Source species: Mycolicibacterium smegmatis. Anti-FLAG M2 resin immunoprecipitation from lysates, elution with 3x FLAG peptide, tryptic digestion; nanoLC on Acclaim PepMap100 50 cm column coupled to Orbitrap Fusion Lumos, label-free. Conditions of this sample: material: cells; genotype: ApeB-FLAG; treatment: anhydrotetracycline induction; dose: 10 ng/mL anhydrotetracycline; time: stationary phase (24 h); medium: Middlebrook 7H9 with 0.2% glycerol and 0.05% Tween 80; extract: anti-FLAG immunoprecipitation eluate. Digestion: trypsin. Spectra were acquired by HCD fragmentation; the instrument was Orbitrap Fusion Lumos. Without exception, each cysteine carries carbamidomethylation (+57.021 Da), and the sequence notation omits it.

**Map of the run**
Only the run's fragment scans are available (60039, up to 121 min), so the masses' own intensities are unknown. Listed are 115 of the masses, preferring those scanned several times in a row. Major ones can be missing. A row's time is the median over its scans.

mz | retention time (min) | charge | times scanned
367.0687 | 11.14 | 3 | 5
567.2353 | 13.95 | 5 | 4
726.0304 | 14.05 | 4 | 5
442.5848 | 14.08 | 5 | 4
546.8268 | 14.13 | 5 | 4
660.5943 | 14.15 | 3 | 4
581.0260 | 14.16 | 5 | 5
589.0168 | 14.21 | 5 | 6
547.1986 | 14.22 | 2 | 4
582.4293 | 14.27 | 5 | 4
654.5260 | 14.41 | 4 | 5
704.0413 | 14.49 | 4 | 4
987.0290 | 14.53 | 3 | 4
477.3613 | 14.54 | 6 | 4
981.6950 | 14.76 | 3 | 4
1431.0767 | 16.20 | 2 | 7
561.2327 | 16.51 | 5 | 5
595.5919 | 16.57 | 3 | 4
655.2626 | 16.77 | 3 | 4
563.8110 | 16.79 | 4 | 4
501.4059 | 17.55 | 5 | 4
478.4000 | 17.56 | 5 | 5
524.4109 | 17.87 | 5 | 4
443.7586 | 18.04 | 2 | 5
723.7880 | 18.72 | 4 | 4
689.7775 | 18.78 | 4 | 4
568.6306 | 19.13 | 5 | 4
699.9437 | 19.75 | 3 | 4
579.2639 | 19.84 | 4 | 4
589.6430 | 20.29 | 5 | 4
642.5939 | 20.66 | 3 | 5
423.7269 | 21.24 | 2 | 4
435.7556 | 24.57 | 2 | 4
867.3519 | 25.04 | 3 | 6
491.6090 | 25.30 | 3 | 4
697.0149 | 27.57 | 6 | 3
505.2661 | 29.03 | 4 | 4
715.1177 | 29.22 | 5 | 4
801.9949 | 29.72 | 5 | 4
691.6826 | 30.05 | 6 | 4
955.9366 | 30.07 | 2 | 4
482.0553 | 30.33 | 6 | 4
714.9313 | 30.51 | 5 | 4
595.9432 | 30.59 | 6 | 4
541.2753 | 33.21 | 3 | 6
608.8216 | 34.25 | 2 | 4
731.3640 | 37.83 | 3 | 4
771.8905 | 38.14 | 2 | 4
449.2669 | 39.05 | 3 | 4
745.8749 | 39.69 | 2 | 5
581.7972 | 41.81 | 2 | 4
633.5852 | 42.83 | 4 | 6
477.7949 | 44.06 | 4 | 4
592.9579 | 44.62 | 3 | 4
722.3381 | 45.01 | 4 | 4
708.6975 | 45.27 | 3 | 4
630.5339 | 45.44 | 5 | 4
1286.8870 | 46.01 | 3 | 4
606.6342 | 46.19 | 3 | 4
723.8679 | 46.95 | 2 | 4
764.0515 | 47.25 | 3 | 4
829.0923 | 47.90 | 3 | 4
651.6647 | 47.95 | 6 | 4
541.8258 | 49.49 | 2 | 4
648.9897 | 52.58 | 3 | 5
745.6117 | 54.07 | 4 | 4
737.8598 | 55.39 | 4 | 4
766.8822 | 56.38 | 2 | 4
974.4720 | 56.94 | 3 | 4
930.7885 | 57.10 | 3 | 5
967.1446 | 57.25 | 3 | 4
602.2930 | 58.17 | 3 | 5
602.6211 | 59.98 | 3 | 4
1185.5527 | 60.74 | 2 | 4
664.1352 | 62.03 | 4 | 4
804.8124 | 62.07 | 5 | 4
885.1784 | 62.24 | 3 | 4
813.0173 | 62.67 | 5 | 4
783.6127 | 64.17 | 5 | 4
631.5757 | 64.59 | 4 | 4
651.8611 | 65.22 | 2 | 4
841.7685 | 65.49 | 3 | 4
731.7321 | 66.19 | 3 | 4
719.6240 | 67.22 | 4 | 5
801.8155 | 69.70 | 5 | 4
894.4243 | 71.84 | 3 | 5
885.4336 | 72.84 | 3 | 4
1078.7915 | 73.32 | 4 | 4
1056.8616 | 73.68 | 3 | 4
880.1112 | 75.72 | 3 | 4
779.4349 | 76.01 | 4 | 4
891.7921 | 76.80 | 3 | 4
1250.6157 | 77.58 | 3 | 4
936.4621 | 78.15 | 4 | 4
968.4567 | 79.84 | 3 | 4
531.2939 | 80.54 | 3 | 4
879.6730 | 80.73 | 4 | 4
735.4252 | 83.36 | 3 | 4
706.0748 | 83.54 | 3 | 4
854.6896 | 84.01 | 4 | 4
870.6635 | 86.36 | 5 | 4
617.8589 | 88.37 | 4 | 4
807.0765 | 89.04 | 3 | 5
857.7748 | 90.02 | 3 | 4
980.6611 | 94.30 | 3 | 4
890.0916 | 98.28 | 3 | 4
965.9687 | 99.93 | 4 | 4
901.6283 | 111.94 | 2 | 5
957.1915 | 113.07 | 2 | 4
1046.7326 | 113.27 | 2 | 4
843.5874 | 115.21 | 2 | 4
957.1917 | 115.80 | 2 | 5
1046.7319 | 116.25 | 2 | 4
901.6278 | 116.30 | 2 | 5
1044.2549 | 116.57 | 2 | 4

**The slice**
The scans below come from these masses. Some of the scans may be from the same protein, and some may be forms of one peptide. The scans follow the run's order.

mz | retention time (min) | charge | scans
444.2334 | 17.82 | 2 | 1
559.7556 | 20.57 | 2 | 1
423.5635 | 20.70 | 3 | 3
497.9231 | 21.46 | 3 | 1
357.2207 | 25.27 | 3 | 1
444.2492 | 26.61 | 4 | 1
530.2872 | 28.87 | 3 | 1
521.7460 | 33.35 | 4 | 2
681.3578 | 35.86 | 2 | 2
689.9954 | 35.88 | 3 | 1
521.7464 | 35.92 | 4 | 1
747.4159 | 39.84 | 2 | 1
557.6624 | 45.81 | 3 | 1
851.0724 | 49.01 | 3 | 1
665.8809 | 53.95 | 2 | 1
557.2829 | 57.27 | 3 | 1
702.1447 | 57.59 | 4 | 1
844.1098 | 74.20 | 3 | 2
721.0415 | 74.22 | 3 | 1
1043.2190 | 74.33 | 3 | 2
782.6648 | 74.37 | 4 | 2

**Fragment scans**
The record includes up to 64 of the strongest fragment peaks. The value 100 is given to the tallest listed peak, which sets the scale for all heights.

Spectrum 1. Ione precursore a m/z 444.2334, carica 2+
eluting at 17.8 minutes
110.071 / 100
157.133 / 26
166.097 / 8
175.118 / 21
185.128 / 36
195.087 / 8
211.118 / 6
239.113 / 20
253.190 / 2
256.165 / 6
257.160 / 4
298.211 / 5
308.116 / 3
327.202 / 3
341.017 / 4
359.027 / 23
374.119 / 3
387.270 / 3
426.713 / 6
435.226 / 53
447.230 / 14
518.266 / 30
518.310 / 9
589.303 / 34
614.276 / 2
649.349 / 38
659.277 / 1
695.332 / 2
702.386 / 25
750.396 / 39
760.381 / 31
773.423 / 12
Rank 1: HTMMLVR
Probability correct: 99%
Not ruled out: n/a
Fragment matches: 175.12 -> y1 | 387.27 -> y3 | 518.31 -> y4 | 649.35 -> y5 | 750.40 -> y6 | 239.11 -> b2 | 614.28 -> b5 | 257.16 -> y2-NH3 | 695.33 -> b6-H2O | 211.12 -> a2 | 435.23 -> parent-H2O²⁺ | 110.07 -> imm(H)
Another precursor seems to contribute: IALAAGQSR [z=2] - 185.13 -> b2 | 298.21 -> b3 | 447.23 -> y4 | 518.27 -> y5 | 589.30 -> y6 | 702.39 -> y7 | 773.42 -> y8

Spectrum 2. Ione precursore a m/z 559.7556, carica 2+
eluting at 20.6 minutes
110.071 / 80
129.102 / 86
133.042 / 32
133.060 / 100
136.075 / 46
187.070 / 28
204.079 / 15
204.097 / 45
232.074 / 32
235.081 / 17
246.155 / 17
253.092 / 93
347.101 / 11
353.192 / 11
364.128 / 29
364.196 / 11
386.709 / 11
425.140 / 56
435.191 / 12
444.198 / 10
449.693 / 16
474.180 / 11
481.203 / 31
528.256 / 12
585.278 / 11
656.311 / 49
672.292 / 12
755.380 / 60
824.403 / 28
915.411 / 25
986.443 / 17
Rank 1: TAAHFGAVCAN
Probability correct: 99%
Not ruled out: n/a
Fragment matches: 133.06 -> y1 | 204.10 -> y2 | 364.13 -> y3 | 528.26 -> b5 | 585.28 -> b6 | 656.31 -> b7 | 755.38 -> b8 | 915.41 -> b9 | 986.44 -> b10 | 187.07 -> y2-NH3 | 347.10 -> y3-NH3 | 204.08 -> internal-CA-CO | 232.07 -> internal-CA | 110.07 -> imm(H) | 133.04 -> imm(C(cam))

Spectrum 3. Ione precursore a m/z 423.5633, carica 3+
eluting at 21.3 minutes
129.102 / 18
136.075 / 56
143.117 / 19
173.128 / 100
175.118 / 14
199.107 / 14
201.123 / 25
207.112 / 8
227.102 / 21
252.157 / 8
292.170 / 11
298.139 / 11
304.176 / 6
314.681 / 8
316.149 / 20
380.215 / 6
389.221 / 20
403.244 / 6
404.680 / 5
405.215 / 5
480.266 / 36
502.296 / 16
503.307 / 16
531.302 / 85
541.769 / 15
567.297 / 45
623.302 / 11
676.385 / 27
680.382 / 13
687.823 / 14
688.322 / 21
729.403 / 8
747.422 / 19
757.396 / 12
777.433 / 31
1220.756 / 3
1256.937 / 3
Rank 1: TVGAYPLSPAHR
Probability correct: 99%
Not ruled out: n/a
Fragment matches: 175.12 -> y1 | 480.27 -> y4 | 567.30 -> y5 | 680.38 -> y6 | 777.43 -> y7 | 389.22 -> y7²⁺ | 201.12 -> b2 | 380.22 -> y7-H2O²⁺ | 173.13 -> a2 | 136.08 -> imm(Y)

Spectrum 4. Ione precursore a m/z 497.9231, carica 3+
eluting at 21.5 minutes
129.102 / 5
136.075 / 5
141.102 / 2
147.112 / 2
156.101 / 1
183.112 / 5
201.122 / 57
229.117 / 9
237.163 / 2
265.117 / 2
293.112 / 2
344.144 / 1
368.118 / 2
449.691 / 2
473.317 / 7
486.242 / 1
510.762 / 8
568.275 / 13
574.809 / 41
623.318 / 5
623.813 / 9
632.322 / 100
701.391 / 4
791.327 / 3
Rank 1: DLDGGREFEVRAK
Probability correct: 90%
Not ruled out: n/a
Fragment matches: 147.11 -> y1 | 473.32 -> y4 | 237.16 -> y4²⁺ | 574.81 -> y10²⁺ | 632.32 -> y11²⁺ | 229.12 -> b2 | 344.14 -> b3 | 129.10 -> y1-H2O | 623.32 -> y11-H2O²⁺ | 623.81 -> y11-NH3²⁺ | 201.12 -> a2

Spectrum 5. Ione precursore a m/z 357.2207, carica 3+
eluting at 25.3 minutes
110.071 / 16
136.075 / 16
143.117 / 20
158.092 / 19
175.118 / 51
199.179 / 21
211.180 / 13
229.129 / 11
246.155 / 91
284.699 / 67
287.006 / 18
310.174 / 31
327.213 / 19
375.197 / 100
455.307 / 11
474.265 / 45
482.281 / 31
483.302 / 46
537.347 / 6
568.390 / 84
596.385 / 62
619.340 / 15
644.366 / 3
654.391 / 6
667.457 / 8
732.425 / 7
Rank 1: GLRVGLVEAR
Probability correct: 99%
Not ruled out: n/a
Fragment matches: 175.12 -> y1 | 246.16 -> y2 | 375.20 -> y3 | 474.27 -> y4 | 644.37 -> y6 | 327.21 -> b3 | 483.30 -> b5 | 596.39 -> b6 | 158.09 -> y1-NH3 | 229.13 -> y2-NH3 | 143.12 -> a2 | 455.31 -> a5 | 568.39 -> a6

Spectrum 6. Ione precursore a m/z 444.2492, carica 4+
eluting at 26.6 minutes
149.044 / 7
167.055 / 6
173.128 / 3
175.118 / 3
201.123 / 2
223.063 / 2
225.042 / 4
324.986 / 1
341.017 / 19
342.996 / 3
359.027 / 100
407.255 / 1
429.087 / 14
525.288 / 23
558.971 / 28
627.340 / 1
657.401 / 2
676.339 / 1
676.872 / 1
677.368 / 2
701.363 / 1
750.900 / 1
Rank 1: VTGFVRDGERVAGVGVR
Probability correct: 90%
Not ruled out: n/a
Fragment matches: 175.12 -> y1 | 657.40 -> y7 | 407.26 -> y8²⁺ | 525.29 -> y15³⁺ | 558.97 -> y16³⁺ | 201.12 -> b2 | 750.90 -> b15²⁺ | 627.34 -> y12-NH3²⁺ | 676.87 -> y13-NH3²⁺ | 173.13 -> a2 | 677.37 -> y13-NH3²⁺ iso1

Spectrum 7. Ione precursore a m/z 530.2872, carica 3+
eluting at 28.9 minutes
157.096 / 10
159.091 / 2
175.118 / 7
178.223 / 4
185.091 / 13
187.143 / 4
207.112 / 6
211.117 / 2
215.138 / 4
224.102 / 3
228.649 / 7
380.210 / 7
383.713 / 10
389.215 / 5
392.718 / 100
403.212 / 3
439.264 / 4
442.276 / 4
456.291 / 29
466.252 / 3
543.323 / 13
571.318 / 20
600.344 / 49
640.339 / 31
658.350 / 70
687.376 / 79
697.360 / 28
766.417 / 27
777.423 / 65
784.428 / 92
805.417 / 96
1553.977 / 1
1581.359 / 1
Rank 1: ARTLESFPSGSPAIR
Probability correct: 99%
Not ruled out: n/a
Fragment matches: 175.12 -> y1 | 456.29 -> y4 | 228.65 -> y4²⁺ | 543.32 -> y5 | 600.34 -> y6 | 687.38 -> y7 | 784.43 -> y8 | 392.72 -> y8²⁺ | 466.25 -> y9²⁺ | 442.28 -> b4 | 571.32 -> b5 | 658.35 -> b6 | 805.42 -> b7 | 403.21 -> b7²⁺ | 439.26 -> y4-NH3 | 766.42 -> y8-H2O | 383.71 -> y8-H2O²⁺ | 211.12 -> b2-NH3 | 640.34 -> b6-H2O | 777.42 -> a7 | 157.10 -> internal-PS-CO | 185.09 -> internal-PS | 187.14 -> internal-TL-CO | 215.14 -> internal-TL

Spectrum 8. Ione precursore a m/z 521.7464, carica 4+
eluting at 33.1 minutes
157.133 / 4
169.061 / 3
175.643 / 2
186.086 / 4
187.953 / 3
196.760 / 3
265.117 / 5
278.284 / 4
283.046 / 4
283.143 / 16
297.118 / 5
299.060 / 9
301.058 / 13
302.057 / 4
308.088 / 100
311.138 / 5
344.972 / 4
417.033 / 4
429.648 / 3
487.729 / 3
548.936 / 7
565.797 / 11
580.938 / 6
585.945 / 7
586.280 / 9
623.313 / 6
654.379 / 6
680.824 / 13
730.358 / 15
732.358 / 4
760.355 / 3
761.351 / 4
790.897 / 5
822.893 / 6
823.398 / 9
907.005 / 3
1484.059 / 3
Rank 1: FYEGQVDDARHTMM[Oxidation]LVR
Probability correct: 45%
Not ruled out: FYEGQVDDARHTM[Oxidation]MLVR (45%)
The site of the modification is ambiguous.
Fragment matches (best match): 565.80 -> y9²⁺ | 623.31 -> y10²⁺ | 680.82 -> y11²⁺ | 730.36 -> y12²⁺ | 822.89 -> y14²⁺ | 548.94 -> y14³⁺ | 311.14 -> b2 | 790.90 -> y14-CH4SO²⁺ | 283.14 -> a2 | 823.40 -> y14²⁺ iso1

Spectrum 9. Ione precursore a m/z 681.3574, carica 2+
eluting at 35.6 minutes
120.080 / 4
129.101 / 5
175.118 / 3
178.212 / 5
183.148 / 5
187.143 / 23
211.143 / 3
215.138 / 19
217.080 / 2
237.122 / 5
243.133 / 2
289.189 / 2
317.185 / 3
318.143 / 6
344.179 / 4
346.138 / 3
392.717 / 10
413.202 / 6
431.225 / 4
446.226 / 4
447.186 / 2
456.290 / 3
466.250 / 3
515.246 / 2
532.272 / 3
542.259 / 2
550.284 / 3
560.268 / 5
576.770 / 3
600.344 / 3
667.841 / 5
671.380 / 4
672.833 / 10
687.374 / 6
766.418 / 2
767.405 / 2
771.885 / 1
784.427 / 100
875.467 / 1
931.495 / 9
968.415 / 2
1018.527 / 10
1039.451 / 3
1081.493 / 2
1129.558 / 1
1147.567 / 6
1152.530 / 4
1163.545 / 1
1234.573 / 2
Compared with scan 7, this peptide measures about 227.14 Da lighter. The peaks in common include scan 7's y1, y4, y6, y7, y8, y8²⁺ and y9²⁺. Moved by the same mass: scan 7's b4 to 215.14 (b2 here), b5 to 344.18 (b3 here).
Rank 1: TLESFPSGSPAIR
Probability correct: 99%
Not ruled out: n/a
Fragment matches: 175.12 -> y1 | 456.29 -> y4 | 600.34 -> y6 | 687.37 -> y7 | 784.43 -> y8 | 392.72 -> y8²⁺ | 931.50 -> y9 | 466.25 -> y9²⁺ | 1018.53 -> y10 | 1147.57 -> y11 | 215.14 -> b2 | 344.18 -> b3 | 766.42 -> y8-H2O | 767.41 -> y8-NH3 | 1129.56 -> y11-H2O | 413.20 -> b4-H2O | 560.27 -> b5-H2O | 187.14 -> a2 | 672.83 -> parent-NH3²⁺ | 217.08 -> internal-ES | 243.13 -> internal-LE | 120.08 -> imm(F)

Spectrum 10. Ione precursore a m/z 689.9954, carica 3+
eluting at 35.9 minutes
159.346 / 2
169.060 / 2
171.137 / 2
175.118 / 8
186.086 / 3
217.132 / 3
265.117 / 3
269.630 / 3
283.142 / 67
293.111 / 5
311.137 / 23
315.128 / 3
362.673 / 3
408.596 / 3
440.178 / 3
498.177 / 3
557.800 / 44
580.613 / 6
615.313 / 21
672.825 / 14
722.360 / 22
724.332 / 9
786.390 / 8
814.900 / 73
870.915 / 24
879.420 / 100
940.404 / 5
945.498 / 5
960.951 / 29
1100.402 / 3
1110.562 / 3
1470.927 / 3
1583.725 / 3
Rank 1: FYEGQVDDARHTMMLVR
Probability correct: 99%
Not ruled out: n/a
Fragment matches: 175.12 -> y1 | 557.80 -> y9²⁺ | 615.31 -> y10²⁺ | 672.83 -> y11²⁺ | 722.36 -> y12²⁺ | 786.39 -> y13²⁺ | 814.90 -> y14²⁺ | 879.42 -> y15²⁺ | 960.95 -> y16²⁺ | 311.14 -> b2 | 440.18 -> b3 | 724.33 -> b6 | 870.92 -> y15-NH3²⁺ | 283.14 -> a2 | 186.09 -> internal-GQ | 265.12 -> internal-YE-CO | 293.11 -> internal-YE | 315.13 -> internal-EGQ

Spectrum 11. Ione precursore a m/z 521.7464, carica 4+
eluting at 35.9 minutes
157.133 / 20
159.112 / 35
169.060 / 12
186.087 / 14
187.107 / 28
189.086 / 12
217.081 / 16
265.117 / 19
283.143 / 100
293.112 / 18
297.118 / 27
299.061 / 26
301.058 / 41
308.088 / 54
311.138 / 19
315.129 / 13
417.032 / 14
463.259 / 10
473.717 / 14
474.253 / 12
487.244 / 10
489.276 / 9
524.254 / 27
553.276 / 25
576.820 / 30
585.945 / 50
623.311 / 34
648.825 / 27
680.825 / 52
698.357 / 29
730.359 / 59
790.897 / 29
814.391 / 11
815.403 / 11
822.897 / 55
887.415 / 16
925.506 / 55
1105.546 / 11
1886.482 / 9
Rank 1: FYEGQVDDARHTMM[Oxidation]LVR
Probability correct: 50%
Not ruled out: FYEGQVDDARHTM[Oxidation]MLVR (40%)
The site of the modification is ambiguous.
Fragment matches (best match): 623.31 -> y10²⁺ | 680.83 -> y11²⁺ | 730.36 -> y12²⁺ | 487.24 -> y12³⁺ | 822.90 -> y14²⁺ | 887.42 -> y15²⁺ | 311.14 -> b2 | 648.83 -> y11-CH4SO²⁺ | 698.36 -> y12-CH4SO²⁺ | 790.90 -> y14-CH4SO²⁺ | 814.39 -> y14-NH3²⁺ | 283.14 -> a2 | 297.12 -> internal-EGQ-H2O | 315.13 -> internal-EGQ

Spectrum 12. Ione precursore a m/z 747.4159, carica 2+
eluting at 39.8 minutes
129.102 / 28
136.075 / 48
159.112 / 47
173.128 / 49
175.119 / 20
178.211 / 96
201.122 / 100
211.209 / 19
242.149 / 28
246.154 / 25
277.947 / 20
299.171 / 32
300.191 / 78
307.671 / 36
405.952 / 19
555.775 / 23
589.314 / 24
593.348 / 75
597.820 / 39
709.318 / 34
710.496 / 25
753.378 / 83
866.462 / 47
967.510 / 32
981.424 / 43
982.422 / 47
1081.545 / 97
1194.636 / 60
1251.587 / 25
Rank 1: SLVLNTLCPHLAR
Probability correct: 99%
Not ruled out: n/a
Fragment matches: 175.12 -> y1 | 246.15 -> y2 | 593.35 -> y5 | 753.38 -> y6 | 866.46 -> y7 | 967.51 -> y8 | 1081.55 -> y9 | 1194.64 -> y10 | 597.82 -> y10²⁺ | 201.12 -> b2 | 300.19 -> b3 | 589.31 -> y10-NH3²⁺ | 173.13 -> a2

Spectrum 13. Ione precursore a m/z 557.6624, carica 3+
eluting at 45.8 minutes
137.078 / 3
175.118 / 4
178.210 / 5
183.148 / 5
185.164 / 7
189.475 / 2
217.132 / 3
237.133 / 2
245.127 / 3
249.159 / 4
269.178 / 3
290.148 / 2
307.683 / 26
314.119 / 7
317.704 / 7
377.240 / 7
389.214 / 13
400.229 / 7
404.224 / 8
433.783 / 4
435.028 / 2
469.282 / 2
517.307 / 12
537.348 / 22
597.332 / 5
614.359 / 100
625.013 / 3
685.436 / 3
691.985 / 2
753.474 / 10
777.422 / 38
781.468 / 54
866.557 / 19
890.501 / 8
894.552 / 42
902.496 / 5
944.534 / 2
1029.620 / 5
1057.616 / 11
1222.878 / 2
Rank 1: LARPVPFIYPLQTR
Probability correct: 99%
Not ruled out: n/a
Fragment matches: 175.12 -> y1 | 404.22 -> y3 | 517.31 -> y4 | 614.36 -> y5 | 307.68 -> y5²⁺ | 777.42 -> y6 | 389.21 -> y6²⁺ | 890.50 -> y7 | 537.35 -> b5 | 269.18 -> b5²⁺ | 317.70 -> b6²⁺ | 781.47 -> b7 | 894.55 -> b8 | 1057.62 -> b9 | 597.33 -> y5-NH3 | 753.47 -> a7 | 866.56 -> a8 | 1029.62 -> a9 | 217.13 -> internal-PF-CO | 245.13 -> internal-PF

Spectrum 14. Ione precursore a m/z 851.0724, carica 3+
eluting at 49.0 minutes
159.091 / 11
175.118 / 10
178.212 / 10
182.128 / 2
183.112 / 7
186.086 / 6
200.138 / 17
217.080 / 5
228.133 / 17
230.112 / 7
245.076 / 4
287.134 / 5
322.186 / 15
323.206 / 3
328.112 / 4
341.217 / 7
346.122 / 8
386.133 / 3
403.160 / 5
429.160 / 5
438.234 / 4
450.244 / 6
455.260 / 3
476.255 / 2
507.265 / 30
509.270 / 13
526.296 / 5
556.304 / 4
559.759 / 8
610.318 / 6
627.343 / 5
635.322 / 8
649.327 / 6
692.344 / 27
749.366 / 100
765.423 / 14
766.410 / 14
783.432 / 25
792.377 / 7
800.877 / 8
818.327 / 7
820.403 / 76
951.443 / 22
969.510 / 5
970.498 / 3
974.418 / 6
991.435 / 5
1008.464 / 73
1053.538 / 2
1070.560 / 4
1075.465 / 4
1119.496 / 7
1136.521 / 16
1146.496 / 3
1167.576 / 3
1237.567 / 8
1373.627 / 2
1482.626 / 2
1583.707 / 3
Rank 1: QVINATGVWTDETQGMAGGQGQFR
Probability correct: 99%
Not ruled out: n/a
Fragment matches: 175.12 -> y1 | 322.19 -> y2 | 450.24 -> y3 | 507.27 -> y4 | 635.32 -> y5 | 692.34 -> y6 | 749.37 -> y7 | 820.40 -> y8 | 951.44 -> y9 | 1008.46 -> y10 | 1136.52 -> y11 | 1237.57 -> y12 | 228.13 -> b2 | 341.22 -> b3 | 455.26 -> b4 | 526.30 -> b5 | 627.34 -> b6 | 783.43 -> b8 | 969.51 -> b9 | 1070.56 -> b10 | 991.44 -> y10-NH3 | 1119.50 -> y11-NH3 | 323.21 -> b3-H2O | 438.23 -> b4-NH3 | 509.27 -> b5-NH3 | 610.32 -> b6-NH3 | 765.42 -> b8-H2O | 766.41 -> b8-NH3 | 1053.54 -> b10-NH3 | 1167.58 -> b11-H2O | 200.14 -> a2 | 186.09 -> internal-NA | 217.08 -> internal-TD | 230.11 -> internal-TQ | 245.08 -> internal-DE | 287.13 -> internal-NAT | 328.11 -> internal-TDE-H2O | 346.12 -> internal-TDE | 403.16 -> internal-WTD | 159.09 -> imm(W)

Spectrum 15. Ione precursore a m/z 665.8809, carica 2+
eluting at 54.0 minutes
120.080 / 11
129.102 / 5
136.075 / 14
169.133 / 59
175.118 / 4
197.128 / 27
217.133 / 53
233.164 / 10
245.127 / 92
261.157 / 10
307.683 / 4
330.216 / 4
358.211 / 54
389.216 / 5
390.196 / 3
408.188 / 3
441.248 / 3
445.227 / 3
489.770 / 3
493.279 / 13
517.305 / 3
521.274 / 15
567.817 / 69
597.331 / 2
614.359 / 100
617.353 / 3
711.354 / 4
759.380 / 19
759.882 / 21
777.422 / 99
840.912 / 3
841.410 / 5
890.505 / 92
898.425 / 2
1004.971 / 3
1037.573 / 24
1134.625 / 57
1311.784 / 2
Relative to scan 13, this peptide measures about 340.22 Da lighter. Recurring here: that scan's y1, y4, y5, y5²⁺, y6, y6²⁺ and y7. Moved by the same mass: that scan's b5 to 197.13 (b2 here), b7 to 441.25 (b4 here).
Rank 1: PVPFIYPLQTR
Probability correct: 99%
Not ruled out: n/a
Fragment matches: 175.12 -> y1 | 517.31 -> y4 | 614.36 -> y5 | 307.68 -> y5²⁺ | 777.42 -> y6 | 389.22 -> y6²⁺ | 890.51 -> y7 | 1037.57 -> y8 | 1134.63 -> y9 | 567.82 -> y9²⁺ | 617.35 -> y10²⁺ | 197.13 -> b2 | 441.25 -> b4 | 597.33 -> y5-NH3 | 169.13 -> a2 | 217.13 -> internal-PF-CO | 233.16 -> internal-FI-CO | 245.13 -> internal-PF | 261.16 -> internal-FI | 358.21 -> internal-PFI | 521.27 -> internal-PFIY | 120.08 -> imm(F) | 136.08 -> imm(Y)

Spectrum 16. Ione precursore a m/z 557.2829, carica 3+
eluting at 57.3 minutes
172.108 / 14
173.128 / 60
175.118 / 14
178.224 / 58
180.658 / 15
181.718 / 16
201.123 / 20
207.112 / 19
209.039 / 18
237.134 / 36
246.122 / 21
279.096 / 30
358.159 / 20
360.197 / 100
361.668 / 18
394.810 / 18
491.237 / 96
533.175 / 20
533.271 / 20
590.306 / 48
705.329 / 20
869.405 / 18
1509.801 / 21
Rank 1: AYAGLGIGVYDVMGAGR
Probability correct: 90%
Not ruled out: n/a
Fragment matches: 175.12 -> y1 | 360.20 -> y4 | 491.24 -> y5 | 246.12 -> y5²⁺ | 590.31 -> y6 | 705.33 -> y7 | 533.27 -> b6 | 207.11 -> a2 | 279.10 -> internal-YD

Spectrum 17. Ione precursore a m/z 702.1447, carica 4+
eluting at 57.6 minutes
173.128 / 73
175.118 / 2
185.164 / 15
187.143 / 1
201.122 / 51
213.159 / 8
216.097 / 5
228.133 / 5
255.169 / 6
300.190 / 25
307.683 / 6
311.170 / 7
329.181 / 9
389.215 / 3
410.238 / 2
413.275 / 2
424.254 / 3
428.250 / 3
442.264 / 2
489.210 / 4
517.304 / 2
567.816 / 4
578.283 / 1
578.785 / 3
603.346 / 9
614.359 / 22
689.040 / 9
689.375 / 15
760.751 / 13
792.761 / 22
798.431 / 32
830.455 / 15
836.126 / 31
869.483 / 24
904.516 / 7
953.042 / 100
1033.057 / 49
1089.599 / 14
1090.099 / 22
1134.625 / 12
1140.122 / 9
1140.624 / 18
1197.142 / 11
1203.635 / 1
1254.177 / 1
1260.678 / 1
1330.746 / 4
Against scan 13, this peptide measures about 1134.58 Da heavier. The peaks in common include scan 13's y1, y4, y5, y5²⁺ and y6²⁺.
Rank 1: SLVLNTLCPHLARPVPFIYPLQTR
Probability correct: 99%
Not ruled out: n/a
Fragment matches: 175.12 -> y1 | 517.30 -> y4 | 614.36 -> y5 | 307.68 -> y5²⁺ | 389.22 -> y6²⁺ | 1134.63 -> y9 | 567.82 -> y9²⁺ | 1330.75 -> y11 | 904.52 -> y15²⁺ | 603.35 -> y15³⁺ | 953.04 -> y16²⁺ | 1033.06 -> y17²⁺ | 689.04 -> y17³⁺ | 1089.60 -> y18²⁺ | 1140.12 -> y19²⁺ | 1197.14 -> y20²⁺ | 798.43 -> y20³⁺ | 836.13 -> y21³⁺ | 201.12 -> b2 | 300.19 -> b3 | 413.28 -> b4 | 173.13 -> a2 | 185.16 -> internal-LV-CO | 213.16 -> internal-LV | 216.10 -> internal-NT | 228.13 -> internal-LN | 311.17 -> internal-LNT-H2O | 329.18 -> internal-LNT | 428.25 -> internal-VLNT | 442.26 -> internal-LNTL | 489.21 -> internal-NTLC | 689.38 -> y17³⁺ iso1 | 1090.10 -> y18²⁺ iso1 | 1140.62 -> y19²⁺ iso1

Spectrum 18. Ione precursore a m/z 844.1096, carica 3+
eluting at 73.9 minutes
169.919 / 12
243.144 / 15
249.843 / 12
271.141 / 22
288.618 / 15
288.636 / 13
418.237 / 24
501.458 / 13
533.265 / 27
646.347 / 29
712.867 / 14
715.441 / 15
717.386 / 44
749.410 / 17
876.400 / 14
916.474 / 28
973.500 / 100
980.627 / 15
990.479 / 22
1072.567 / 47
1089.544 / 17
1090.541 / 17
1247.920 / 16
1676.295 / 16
Rank 1: LASDEFDVLVVGGGVVGAGAALDAATR
Probability correct: 90%
Not ruled out: n/a
Fragment matches: 418.24 -> y4 | 533.27 -> y5 | 646.35 -> y6 | 717.39 -> y7 | 916.47 -> y10 | 973.50 -> y11 | 1072.57 -> y12 | 990.48 -> b9 | 1089.54 -> b10 | 712.87 -> y17-NH3²⁺ | 271.14 -> internal-VGGG | 1090.54 -> b10 iso1

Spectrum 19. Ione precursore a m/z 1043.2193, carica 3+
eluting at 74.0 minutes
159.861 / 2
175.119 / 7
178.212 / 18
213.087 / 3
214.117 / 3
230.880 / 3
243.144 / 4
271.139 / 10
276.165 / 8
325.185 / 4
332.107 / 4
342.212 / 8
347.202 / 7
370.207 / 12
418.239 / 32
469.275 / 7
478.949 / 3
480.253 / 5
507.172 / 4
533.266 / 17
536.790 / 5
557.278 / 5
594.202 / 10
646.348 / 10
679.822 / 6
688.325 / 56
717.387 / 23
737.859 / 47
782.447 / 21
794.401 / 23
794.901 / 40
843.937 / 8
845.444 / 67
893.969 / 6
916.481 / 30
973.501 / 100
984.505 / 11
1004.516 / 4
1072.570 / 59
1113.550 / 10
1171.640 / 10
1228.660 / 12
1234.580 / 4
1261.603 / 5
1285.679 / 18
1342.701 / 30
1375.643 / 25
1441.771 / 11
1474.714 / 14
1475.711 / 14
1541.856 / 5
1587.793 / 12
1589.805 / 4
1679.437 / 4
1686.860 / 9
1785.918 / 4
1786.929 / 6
Relative to scan 18, this peptide measures about 597.33 Da heavier. The peaks in common include that scan's y4, y5, y6, y7, y10, y11 and y12. Shifted by that mass: that scan's b9 to 1587.79 (b15 here), b10 to 1686.86 (b16 here).
Rank 1: AAALDRLASDEFDVLVVGGGVVGAGAALDAATR
Probability correct: 99%
Not ruled out: n/a
Fragment matches: 175.12 -> y1 | 276.17 -> y2 | 347.20 -> y3 | 418.24 -> y4 | 533.27 -> y5 | 646.35 -> y6 | 717.39 -> y7 | 845.44 -> y9 | 916.48 -> y10 | 973.50 -> y11 | 1072.57 -> y12 | 536.79 -> y12²⁺ | 1171.64 -> y13 | 1228.66 -> y14 | 1285.68 -> y15 | 1342.70 -> y16 | 1441.77 -> y17 | 214.12 -> b3 | 782.45 -> b8 | 984.51 -> b10 | 1113.55 -> b11 | 557.28 -> b11²⁺ | 1375.64 -> b13 | 688.33 -> b13²⁺ | 1474.71 -> b14 | 737.86 -> b14²⁺ | 1587.79 -> b15 | 794.40 -> b15²⁺ | 1686.86 -> b16 | 843.94 -> b16²⁺ | 1785.92 -> b17 | 271.14 -> internal-VGGG | 332.11 -> internal-SDE | 507.17 -> internal-DEFD | 794.90 -> b15²⁺ iso1 | 1475.71 -> b14 iso1 | 1786.93 -> b17 iso1

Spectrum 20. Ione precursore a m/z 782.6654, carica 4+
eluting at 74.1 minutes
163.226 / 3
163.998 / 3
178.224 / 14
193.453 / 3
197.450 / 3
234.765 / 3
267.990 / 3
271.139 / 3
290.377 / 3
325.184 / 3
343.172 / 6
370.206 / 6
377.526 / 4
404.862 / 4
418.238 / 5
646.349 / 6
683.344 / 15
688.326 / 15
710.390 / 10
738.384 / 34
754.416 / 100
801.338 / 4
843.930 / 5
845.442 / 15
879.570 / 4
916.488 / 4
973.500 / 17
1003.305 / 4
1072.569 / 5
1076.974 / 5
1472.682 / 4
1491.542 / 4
The same neutral mass as scan 19, at another charge and at about the same time. Shared peaks include scan 19's b13²⁺, b16²⁺, y4, y6, y9, y10, y11 and y12.
Rank 1: AAALDRLASDEFDVLVVGGGVVGAGAALDAATR
Probability correct: 90%
Not ruled out: n/a
Fragment matches: 418.24 -> y4 | 646.35 -> y6 | 845.44 -> y9 | 916.49 -> y10 | 973.50 -> y11 | 1072.57 -> y12 | 688.33 -> b13²⁺ | 843.93 -> b16²⁺ | 271.14 -> internal-VGGG

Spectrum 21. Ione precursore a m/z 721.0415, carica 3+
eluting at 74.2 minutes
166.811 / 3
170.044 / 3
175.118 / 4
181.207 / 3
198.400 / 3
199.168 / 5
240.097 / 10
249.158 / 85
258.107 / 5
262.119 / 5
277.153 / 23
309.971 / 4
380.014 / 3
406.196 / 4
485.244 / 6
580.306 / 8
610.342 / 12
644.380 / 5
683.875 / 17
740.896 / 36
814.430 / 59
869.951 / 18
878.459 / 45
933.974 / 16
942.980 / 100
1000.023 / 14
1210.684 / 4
Rank 1: YLEQFNFSLVFEALRER
Probability correct: 99%
Not ruled out: n/a
Fragment matches: 175.12 -> y1 | 644.38 -> y5 | 610.34 -> y10²⁺ | 683.88 -> y11²⁺ | 740.90 -> y12²⁺ | 814.43 -> y13²⁺ | 878.46 -> y14²⁺ | 942.98 -> y15²⁺ | 277.15 -> b2 | 406.20 -> b3 | 869.95 -> y14-NH3²⁺ | 933.97 -> y15-H2O²⁺ | 249.16 -> a2 | 240.10 -> internal-EQ-H2O | 258.11 -> internal-EQ | 262.12 -> internal-FN

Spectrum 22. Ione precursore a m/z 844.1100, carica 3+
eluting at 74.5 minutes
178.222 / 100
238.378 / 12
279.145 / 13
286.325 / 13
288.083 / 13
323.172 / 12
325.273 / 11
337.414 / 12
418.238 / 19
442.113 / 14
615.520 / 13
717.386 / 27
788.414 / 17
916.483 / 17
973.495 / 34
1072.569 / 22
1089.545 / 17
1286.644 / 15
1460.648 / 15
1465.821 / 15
Same precursor as scan 18. Shared peaks include scan 18's b10, y4, y7, y10, y11 and y12.
Rank 1: LASDEFDVLVVGGGVVGAGAALDAATR
Probability correct: 90%
Not ruled out: n/a
Fragment matches: 418.24 -> y4 | 717.39 -> y7 | 788.41 -> y8 | 916.48 -> y10 | 973.50 -> y11 | 1072.57 -> y12 | 1089.55 -> b10

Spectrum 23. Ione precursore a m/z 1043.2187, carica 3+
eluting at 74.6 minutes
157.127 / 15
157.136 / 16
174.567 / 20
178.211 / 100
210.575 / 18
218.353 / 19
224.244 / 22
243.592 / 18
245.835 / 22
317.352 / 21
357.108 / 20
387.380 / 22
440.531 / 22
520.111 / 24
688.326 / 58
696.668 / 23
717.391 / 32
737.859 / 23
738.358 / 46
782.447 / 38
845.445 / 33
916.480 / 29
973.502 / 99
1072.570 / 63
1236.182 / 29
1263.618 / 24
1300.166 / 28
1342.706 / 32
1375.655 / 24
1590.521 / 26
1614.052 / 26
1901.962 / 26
The same neutral mass as scan 20, in a different charge state. Recurring here: scan 20's b13²⁺, y9, y10, y11 and y12.
Rank 1: AAALDRLASDEFDVLVVGGGVVGAGAALDAATR
Probability correct: 90%
Not ruled out: n/a
Fragment matches: 717.39 -> y7 | 845.45 -> y9 | 916.48 -> y10 | 973.50 -> y11 | 1072.57 -> y12 | 1342.71 -> y16 | 782.45 -> b8 | 1375.66 -> b13 | 688.33 -> b13²⁺ | 737.86 -> b14²⁺

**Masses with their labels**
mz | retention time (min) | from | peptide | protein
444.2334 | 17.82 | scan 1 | HTMMLVR | Glycerol-3-phosphate dehydrogenase (A0R730)
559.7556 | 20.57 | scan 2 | TAAHFGAVCAN | Glycerol-3-phosphate dehydrogenase (A0R730)
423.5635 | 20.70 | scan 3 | TVGAYPLSPAHR | Glycerol-3-phosphate dehydrogenase (A0R730)
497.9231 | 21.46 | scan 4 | DLDGGREFEVRAK | Glycerol-3-phosphate dehydrogenase (A0R730)
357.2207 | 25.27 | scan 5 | GLRVGLVEAR | Glycerol-3-phosphate dehydrogenase (A0R730)
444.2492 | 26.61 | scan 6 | VTGFVRDGERVAGVGVR | Glycerol-3-phosphate dehydrogenase (A0R730)
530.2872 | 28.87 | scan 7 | ARTLESFPSGSPAIR | Glycerol-3-phosphate dehydrogenase (A0R730)
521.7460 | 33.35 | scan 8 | FYEGQVDDARHTMM[Oxidation]LVR (site uncertain) | Glycerol-3-phosphate dehydrogenase (A0R730)
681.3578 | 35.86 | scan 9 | TLESFPSGSPAIR | Glycerol-3-phosphate dehydrogenase (A0R730)
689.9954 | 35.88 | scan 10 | FYEGQVDDARHTMMLVR | Glycerol-3-phosphate dehydrogenase (A0R730)
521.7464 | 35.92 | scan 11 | FYEGQVDDARHTMM[Oxidation]LVR (site uncertain) | Glycerol-3-phosphate dehydrogenase (A0R730)
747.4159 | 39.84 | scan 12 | SLVLNTLCPHLAR | Glycerol-3-phosphate dehydrogenase (A0R730)
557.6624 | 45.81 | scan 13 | LARPVPFIYPLQTR | Glycerol-3-phosphate dehydrogenase (A0R730)
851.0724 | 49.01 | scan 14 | QVINATGVWTDETQGMAGGQGQFR | Glycerol-3-phosphate dehydrogenase (A0R730)
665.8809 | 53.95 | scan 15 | PVPFIYPLQTR | Glycerol-3-phosphate dehydrogenase (A0R730)
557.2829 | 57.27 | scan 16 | AYAGLGIGVYDVMGAGR | Glycerol-3-phosphate dehydrogenase (A0R730)
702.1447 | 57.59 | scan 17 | SLVLNTLCPHLARPVPFIYPLQTR | Glycerol-3-phosphate dehydrogenase (A0R730)
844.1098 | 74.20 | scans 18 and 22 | LASDEFDVLVVGGGVVGAGAALDAATR | Glycerol-3-phosphate dehydrogenase (A0R730)
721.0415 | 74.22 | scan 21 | YLEQFNFSLVFEALRER | Glycerol-3-phosphate dehydrogenase (A0R730)
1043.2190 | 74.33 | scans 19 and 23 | AAALDRLASDEFDVLVVGGGVVGAGAALDAATR | Glycerol-3-phosphate dehydrogenase (A0R730)
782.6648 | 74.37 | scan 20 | AAALDRLASDEFDVLVVGGGVVGAGAALDAATR | Glycerol-3-phosphate dehydrogenase (A0R730)

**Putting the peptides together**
- Scans 1, 2, 3, 4, 5, 6, 7, 8, 9, 10, 11, 12, 13, 14, 15, 16, 17, 18, 19, 20, 21, 22 and 23: 18 peptides of Glycerol-3-phosphate dehydrogenase (MSMEG_6761, A0R730). These scans cover residues 2-56, 76-116, 120-136, 148-162, 167-194 and 198-251 of its 568 residues.